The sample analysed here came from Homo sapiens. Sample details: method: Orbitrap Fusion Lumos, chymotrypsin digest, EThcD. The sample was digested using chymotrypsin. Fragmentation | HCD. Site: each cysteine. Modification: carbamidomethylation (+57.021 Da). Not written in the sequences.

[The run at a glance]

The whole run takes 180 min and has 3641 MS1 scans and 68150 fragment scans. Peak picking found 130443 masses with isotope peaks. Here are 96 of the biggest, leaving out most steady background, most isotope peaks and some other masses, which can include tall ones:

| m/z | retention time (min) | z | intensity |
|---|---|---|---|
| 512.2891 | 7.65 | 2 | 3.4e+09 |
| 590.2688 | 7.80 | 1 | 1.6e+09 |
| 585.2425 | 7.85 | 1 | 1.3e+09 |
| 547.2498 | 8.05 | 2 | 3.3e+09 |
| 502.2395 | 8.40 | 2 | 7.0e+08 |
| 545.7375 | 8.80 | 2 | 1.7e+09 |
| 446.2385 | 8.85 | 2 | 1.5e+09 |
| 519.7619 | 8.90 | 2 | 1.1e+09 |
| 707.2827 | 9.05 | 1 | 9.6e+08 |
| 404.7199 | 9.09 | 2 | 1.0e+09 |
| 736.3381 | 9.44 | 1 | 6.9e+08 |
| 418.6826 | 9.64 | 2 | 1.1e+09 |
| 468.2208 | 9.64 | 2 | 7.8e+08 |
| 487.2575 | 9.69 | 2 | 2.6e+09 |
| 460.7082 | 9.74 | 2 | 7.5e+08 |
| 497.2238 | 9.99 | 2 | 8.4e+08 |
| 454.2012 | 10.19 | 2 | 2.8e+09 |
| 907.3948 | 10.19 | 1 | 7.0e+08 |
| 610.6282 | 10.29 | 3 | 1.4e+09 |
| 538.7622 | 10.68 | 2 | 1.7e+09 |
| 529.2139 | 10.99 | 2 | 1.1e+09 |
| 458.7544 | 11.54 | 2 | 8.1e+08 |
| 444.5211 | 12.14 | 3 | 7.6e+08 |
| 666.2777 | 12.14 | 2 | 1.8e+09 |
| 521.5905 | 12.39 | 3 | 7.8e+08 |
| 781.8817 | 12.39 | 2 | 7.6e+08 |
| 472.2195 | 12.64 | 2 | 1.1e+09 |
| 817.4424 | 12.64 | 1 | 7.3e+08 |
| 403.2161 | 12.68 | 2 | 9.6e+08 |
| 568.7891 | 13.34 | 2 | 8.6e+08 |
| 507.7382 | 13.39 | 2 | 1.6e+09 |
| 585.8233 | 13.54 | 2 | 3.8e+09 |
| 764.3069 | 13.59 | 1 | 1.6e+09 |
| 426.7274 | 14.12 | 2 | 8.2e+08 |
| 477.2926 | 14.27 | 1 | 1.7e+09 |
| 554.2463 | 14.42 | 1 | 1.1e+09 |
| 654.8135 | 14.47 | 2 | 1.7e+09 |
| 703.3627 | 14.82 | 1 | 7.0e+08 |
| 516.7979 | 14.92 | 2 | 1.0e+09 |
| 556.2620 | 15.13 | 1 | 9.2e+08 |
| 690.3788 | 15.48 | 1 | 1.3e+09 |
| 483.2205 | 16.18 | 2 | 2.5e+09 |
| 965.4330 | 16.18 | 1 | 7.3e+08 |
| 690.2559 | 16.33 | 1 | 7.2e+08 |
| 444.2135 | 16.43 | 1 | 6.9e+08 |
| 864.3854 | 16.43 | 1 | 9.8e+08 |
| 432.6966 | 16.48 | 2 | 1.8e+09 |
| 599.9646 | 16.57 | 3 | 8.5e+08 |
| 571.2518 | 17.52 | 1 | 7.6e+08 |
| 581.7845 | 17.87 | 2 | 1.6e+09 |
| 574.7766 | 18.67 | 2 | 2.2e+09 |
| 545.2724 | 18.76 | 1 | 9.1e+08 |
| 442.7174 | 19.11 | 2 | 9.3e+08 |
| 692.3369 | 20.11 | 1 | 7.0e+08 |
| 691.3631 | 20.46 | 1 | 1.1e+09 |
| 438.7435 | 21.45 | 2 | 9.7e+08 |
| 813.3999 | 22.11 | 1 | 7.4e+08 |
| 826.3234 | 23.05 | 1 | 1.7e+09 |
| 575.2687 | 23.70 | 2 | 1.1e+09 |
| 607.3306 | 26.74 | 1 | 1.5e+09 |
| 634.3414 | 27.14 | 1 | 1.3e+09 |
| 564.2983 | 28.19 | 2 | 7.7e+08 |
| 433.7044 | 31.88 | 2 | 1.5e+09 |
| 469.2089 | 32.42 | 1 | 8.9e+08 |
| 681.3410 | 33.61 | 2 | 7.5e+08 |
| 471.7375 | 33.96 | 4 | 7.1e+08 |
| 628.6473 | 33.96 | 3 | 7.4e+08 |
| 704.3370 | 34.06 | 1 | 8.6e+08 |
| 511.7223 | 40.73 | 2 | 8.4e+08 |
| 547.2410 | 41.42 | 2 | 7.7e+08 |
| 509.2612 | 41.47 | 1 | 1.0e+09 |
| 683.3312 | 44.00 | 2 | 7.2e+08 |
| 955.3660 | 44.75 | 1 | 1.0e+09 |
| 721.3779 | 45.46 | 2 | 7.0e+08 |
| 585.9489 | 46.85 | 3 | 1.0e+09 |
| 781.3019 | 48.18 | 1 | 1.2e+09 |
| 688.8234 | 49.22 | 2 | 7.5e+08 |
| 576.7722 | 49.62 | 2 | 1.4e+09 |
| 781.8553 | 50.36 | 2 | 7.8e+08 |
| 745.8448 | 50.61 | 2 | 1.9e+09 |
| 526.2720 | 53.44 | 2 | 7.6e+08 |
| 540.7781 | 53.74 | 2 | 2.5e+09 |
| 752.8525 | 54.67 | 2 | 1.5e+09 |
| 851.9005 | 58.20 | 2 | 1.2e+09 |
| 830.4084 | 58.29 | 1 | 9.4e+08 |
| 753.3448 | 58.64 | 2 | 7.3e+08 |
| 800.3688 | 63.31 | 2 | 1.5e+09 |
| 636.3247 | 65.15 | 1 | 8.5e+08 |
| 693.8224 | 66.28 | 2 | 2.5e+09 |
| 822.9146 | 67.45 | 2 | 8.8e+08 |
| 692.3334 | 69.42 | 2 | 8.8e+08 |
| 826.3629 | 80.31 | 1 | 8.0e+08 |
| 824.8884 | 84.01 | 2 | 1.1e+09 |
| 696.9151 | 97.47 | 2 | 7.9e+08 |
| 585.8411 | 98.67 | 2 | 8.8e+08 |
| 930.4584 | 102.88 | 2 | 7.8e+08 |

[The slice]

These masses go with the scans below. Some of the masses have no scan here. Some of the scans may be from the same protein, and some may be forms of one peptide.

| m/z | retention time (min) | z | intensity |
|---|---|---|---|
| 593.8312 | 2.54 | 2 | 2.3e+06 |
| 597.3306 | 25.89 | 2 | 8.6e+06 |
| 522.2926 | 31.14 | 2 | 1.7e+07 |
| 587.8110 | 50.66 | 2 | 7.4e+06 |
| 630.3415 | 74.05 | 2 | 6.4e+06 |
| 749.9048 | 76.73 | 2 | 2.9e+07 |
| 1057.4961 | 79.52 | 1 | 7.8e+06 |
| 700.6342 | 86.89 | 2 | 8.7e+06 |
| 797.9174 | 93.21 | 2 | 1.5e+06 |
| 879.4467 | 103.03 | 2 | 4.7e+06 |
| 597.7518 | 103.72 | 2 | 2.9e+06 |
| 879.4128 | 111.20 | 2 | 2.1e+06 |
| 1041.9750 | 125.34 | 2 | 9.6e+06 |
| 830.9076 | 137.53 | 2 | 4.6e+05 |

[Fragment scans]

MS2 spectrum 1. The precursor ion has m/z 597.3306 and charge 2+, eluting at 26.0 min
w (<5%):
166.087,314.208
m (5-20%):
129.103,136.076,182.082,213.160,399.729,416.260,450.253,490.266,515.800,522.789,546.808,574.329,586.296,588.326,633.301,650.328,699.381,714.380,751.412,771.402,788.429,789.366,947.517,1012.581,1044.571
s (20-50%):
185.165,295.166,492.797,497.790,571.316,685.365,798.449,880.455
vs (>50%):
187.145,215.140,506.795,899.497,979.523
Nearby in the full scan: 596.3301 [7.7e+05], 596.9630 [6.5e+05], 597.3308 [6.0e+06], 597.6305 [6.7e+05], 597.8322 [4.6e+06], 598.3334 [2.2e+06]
Candidates, best first: {"TLVERDGKLY": "high"}
Ions assigned: imm. Y 136.076; y1 182.082; int(LV-CO) 185.165; a2 187.145; int(LV) 213.160; b2 215.140; y2 295.166; b3 314.208; b8++ 450.253; y8++ 490.266; b9-H2O++ 497.790; b9++ 506.795; y9++ 546.808; precursor-H2O++ 588.326; b6 714.380; y6 751.412; b7 771.402; y7 880.455; b8 899.497; y8 979.523; b9 1012.581

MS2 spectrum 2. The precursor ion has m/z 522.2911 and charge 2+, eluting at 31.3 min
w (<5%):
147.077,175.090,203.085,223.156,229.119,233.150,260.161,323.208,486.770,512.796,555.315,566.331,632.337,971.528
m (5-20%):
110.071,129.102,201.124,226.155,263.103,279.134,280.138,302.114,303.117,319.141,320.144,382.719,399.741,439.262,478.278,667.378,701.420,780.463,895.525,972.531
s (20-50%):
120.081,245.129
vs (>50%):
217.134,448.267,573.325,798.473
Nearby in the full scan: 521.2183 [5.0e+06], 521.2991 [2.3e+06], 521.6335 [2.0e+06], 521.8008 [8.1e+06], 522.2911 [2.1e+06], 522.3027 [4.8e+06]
Candidates, best first: unassigned

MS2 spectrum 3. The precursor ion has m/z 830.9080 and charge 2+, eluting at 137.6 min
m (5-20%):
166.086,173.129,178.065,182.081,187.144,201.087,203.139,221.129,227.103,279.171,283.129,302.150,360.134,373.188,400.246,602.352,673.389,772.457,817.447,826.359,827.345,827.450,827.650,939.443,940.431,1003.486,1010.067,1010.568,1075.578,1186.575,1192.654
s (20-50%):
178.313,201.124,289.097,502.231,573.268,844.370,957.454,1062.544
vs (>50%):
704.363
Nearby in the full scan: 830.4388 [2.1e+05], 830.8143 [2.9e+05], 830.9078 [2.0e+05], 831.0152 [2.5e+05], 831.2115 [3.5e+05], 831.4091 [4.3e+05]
Candidates, best first: {"SLEAEENALPGFAEAL": "fairly high"}
Ions assigned: a2 173.129; b2 201.124; y2 203.139; int(PGF) 302.150; int(PGFA) 373.188; int(PGFAE) 502.231; int(PGFAEA) 573.268; y7 704.363; y8 817.447; b8-H2O 826.359; b8-NH3 827.345; b8 844.370; b9-H2O 939.443; b9-NH3 940.431; b9 957.454

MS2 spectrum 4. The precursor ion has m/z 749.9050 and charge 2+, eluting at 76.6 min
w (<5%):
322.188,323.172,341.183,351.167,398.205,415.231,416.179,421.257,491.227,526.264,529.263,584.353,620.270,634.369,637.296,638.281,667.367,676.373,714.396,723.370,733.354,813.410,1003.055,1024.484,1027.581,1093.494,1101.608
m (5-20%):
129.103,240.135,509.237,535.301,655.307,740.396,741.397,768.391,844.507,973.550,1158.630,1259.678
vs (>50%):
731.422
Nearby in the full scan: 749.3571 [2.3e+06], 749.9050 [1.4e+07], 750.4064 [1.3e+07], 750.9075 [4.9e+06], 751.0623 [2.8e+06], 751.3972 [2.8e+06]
Candidates, best first: {"[-17.0265]-QKTGQEIPVNVRF": "high"}
Ions assigned: b2 240.135; y2 322.188; b3-H2O 323.172; b3 341.183; b4 398.205; int(KTGQ) 415.231; int(TGQE) 416.179; y3 421.257; b5-NH3 509.237; b5 526.264; y4 535.301; y5 634.369; b6-H2O 637.296; b6-NH3 638.281; b6 655.307; b12++ 667.367; y6-NH3 714.396; y6 731.422; a7 740.396; precursor-NH3++ 741.397; b7 768.391; y7 844.507; y8 973.550; y9 1101.608; y10 1158.630; y11 1259.678

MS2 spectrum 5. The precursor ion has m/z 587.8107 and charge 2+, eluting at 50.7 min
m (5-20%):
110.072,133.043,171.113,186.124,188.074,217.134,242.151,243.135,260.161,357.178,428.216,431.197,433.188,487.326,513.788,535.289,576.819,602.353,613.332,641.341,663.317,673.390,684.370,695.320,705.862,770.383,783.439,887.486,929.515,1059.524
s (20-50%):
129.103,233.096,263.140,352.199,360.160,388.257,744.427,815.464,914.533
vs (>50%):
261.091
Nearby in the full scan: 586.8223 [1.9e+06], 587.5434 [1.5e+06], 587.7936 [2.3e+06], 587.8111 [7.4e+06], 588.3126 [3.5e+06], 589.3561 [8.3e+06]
Candidates, best first: {"MEVAAADVKQL": "high"}
Ions assigned: int(VA) 171.113; a2 233.096; y2-H2O 242.151; y2-NH3 243.135; y2 260.161; b2 261.091; int(AADV) 357.178; b3 360.160; y3 388.257; b4 431.197; y4 487.326; y5 602.353; y6 673.390; y7 744.427; y8 815.464; y9 914.533

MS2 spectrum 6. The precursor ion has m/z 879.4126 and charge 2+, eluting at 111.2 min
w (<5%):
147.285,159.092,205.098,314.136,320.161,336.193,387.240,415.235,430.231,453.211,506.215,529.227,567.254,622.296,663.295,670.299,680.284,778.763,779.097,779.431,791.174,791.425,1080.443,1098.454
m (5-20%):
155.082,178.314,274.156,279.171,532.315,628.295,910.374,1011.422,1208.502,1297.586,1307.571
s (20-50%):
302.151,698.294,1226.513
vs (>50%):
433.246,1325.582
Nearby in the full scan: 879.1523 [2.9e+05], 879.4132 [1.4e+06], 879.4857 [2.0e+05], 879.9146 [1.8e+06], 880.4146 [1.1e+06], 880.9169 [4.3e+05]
Candidates, best first: {"HSDLGGMPN[+0.9840]TSQVPGFL": "high"}
Ions assigned: int(PG) 155.082; int(GF) 205.098; y2 279.171; int(PGF) 302.151; int(PN[+0.9840]T) 314.136; y3 336.193; y4-H2O 415.235; y4 433.246; b4 453.211; b10++ 506.215; int(PN[+0.9840]TSQ) 529.227; y5 532.315; b6 567.254; int(PN[+0.9840]TSQV) 628.295; b13++ 663.295; a7 670.299; b7-H2O 680.284; b7 698.294; b9 910.374; b10 1011.422; b11-H2O 1080.443; b11 1098.454; b12-H2O 1208.502; b12 1226.513; a13 1297.586; b13-H2O 1307.571; b13 1325.582

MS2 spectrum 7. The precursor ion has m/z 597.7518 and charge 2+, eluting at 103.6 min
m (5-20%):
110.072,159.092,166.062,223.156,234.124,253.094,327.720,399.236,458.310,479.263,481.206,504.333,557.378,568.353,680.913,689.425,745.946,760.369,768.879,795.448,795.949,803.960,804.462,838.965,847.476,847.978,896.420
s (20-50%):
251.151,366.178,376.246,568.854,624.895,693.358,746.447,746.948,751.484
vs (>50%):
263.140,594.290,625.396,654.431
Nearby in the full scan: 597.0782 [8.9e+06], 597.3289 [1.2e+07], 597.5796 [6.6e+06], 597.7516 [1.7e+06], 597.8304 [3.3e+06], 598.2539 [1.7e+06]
Candidates, best first: {"LEDGWDSEPF": "very low"}
Ions assigned: imm. W 159.092; y2 263.140

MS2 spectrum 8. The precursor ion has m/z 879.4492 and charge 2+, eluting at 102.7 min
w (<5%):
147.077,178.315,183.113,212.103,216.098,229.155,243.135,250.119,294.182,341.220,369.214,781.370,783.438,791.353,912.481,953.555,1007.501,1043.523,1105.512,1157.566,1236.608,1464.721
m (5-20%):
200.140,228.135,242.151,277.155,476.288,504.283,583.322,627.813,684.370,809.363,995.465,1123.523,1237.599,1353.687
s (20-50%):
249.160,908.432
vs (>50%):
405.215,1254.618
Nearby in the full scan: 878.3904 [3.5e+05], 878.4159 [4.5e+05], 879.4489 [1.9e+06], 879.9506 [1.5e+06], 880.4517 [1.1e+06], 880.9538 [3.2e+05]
Candidates, best first: {"YLQVPNMEVTHVSQL": "high"}
Ions assigned: int(QV-CO) 200.140; int(PN) 212.103; int(SQ) 216.098; int(QV) 228.135; y2-H2O 242.151; y2-NH3 243.135; a2 249.160; b2 277.155; int(LQV) 341.220; b3 405.215; a4 476.288; b4 504.283; y5 583.322; y11++ 627.813; y6 684.370; y7 783.438; y8 912.481; y9 1043.523; y10 1157.566; y11-H2O 1236.608; y11-NH3 1237.599; y11 1254.618; y12 1353.687; y13-NH3 1464.721

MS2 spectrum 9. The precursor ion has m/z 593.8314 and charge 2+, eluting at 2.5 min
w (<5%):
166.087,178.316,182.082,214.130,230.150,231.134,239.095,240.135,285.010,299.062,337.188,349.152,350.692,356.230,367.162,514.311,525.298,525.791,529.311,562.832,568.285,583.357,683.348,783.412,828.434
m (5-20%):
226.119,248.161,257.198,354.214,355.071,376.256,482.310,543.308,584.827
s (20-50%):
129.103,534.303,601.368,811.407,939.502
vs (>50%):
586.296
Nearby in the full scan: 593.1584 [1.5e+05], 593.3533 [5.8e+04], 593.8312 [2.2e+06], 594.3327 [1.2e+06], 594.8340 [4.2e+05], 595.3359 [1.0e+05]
Candidates, best first: {"GRLGSDPQKKT": "high"}
Ions assigned: b2 214.130; int(PQ) 226.119; y2-H2O 230.150; y2-NH3 231.134; y2 248.161; int(KK) 257.198; int(PQK) 354.214; y3 376.256; int(PQKK) 482.310; b10-H2O++ 525.298; b10-NH3++ 525.791; b10++ 534.303; b6-H2O 568.285; y5-H2O 583.357; precursor-H2O++ 584.827; b6 586.296; y5 601.368; b7 683.348; a8 783.412; b8 811.407; b9 939.502

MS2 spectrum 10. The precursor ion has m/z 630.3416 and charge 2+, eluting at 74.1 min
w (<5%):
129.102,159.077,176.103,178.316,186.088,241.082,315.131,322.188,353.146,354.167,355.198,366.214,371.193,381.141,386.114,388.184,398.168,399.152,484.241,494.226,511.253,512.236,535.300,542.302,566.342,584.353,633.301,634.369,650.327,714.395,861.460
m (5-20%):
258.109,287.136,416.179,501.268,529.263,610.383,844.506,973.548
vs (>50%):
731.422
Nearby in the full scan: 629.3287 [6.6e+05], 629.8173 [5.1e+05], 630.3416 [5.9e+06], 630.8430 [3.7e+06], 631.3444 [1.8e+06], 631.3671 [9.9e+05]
Relative to scan 4, the neutral mass is about 239.13 Da lighter. Shared peaks include scan 4's y2, y4, y5, y6, y7 and y8. Shifted by that mass: that scan's b4 to 159.077 (b2 here), b5 to 287.136 (b3 here), b6 to 416.179 (b4 here), b7 to 529.263 (b5 here).
Candidates, best first: {"TGQEIPVNVRF": "high"}
Ions assigned: b2 159.077; int(GQ) 186.088; int(QE) 258.109; b3 287.136; int(GQE) 315.131; y2 322.188; y6++ 366.214; int(QEI) 371.193; a4 388.184; b4-H2O 398.168; b4-NH3 399.152; b4 416.179; a5 501.268; b5-H2O 511.253; b5-NH3 512.236; b5 529.263; y4 535.300; y9-H2O++ 542.302; int(PVNVR) 566.342; y5 634.369; y6-NH3 714.395; y6 731.422; y7 844.506; y8 973.548

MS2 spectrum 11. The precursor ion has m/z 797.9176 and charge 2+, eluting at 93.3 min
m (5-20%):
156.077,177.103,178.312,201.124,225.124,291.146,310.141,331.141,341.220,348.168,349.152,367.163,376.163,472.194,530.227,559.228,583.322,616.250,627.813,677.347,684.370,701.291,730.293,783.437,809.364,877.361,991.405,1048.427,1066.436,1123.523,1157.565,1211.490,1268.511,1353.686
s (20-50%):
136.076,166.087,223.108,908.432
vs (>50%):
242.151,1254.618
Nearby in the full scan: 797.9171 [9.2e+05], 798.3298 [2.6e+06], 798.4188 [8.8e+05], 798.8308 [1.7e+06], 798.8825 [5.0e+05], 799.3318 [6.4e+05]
Against scan 8, the neutral mass is about 163.06 Da lighter. Shared peaks include that scan's y5, y6, y7, y10, y11, y11++ and y12. Moved by the same mass: scan 8's b3 to 242.151 (b2 here), b4 to 341.220 (b3 here).
Candidates, best first: {"LQVPNMEVTHVSQL": "fairly high"}
Ions assigned: int(VT) 201.124; b2-NH3 225.124; b2 242.151; b3 341.220; y5 583.322; y11++ 627.813; y12++ 677.347; y6 684.370; y7 783.437; y10 1157.565; y11 1254.618; y12 1353.686
Likely also present: GGGFGGGSGGGFGGGYGSGF (2+, m/z 798.33): y1 166.087; y2 223.108; y3 310.141; y4 367.163; b5 376.163; y5 530.227; y8 701.291; b15 1066.436

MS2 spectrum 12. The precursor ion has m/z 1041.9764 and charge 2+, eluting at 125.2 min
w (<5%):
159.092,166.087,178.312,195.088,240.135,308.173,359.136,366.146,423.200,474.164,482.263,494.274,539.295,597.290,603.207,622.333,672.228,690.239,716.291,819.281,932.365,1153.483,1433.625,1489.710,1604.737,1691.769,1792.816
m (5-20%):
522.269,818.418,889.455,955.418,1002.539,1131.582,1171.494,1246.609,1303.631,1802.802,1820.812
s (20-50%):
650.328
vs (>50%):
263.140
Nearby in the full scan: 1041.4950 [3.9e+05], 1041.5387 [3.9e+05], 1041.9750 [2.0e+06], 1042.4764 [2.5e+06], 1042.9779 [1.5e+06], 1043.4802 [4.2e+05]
Candidates, best first: {"GHLDVQPAALEDGWDSEPF": "high"}
Ions assigned: imm. W 159.092; y1 166.087; b2 195.088; int(PAA) 240.135; y2 263.140; b3 308.173; int(DGW) 359.136; b4 423.200; int(DGWD) 474.164; int(PAALE) 482.263; a5 494.274; b5 522.269; int(PAALED) 597.290; a6 622.333; b6 650.328; b8 818.418; b9 889.455; b10 1002.539; b11 1131.582; b12 1246.609; b13 1303.631; y13 1433.625; b14 1489.710; b15 1604.737; b16 1691.769; a17 1792.816; b17-H2O 1802.802; b17 1820.812

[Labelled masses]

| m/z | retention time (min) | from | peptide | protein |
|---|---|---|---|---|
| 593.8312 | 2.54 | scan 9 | GRLGSDPQKKT | CNDP2 |
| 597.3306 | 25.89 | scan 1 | TLVERDGKLY | CNDP2 |
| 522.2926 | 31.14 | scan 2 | not assigned | - |
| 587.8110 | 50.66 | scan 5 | MEVAAADVKQL | CNDP2 |
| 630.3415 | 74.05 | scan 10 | TGQEIPVNVRF | CNDP2 |
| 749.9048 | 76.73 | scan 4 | [-17.0265]-QKTGQEIPVNVRF | CNDP2 |
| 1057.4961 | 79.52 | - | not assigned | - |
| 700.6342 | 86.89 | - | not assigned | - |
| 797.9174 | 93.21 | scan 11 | LQVPNMEVTHVSQL | PVR |
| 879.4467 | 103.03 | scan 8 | YLQVPNMEVTHVSQL | PVR |
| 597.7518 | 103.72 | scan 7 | LEDGWDSEPF (only a guess) | CNDP2, if the peptide is right |
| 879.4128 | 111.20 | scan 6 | HSDLGGMPN[+0.9840]TSQVPGFL | PVR |
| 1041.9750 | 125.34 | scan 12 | GHLDVQPAALEDGWDSEPF | CNDP2 |
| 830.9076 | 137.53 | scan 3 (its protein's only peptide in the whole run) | SLEAEENALPGFAEAL | PPCS (rests on one peptide) |

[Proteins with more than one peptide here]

- Scans 1, 4, 5, 9, 10 and 12: 6 peptides of Cytosolic non-specific dipeptidase (CNDP2, Q96KP4). These scans cover residues 45-55, 83-93, 98-126 and 148-160 of its 475 residues. Scan 7 may belong here too.
- Scans 6, 8 and 11: 3 peptides of Poliovirus receptor (PVR, P15151). These scans cover residues 50-64 and 180-196 of its 417 residues.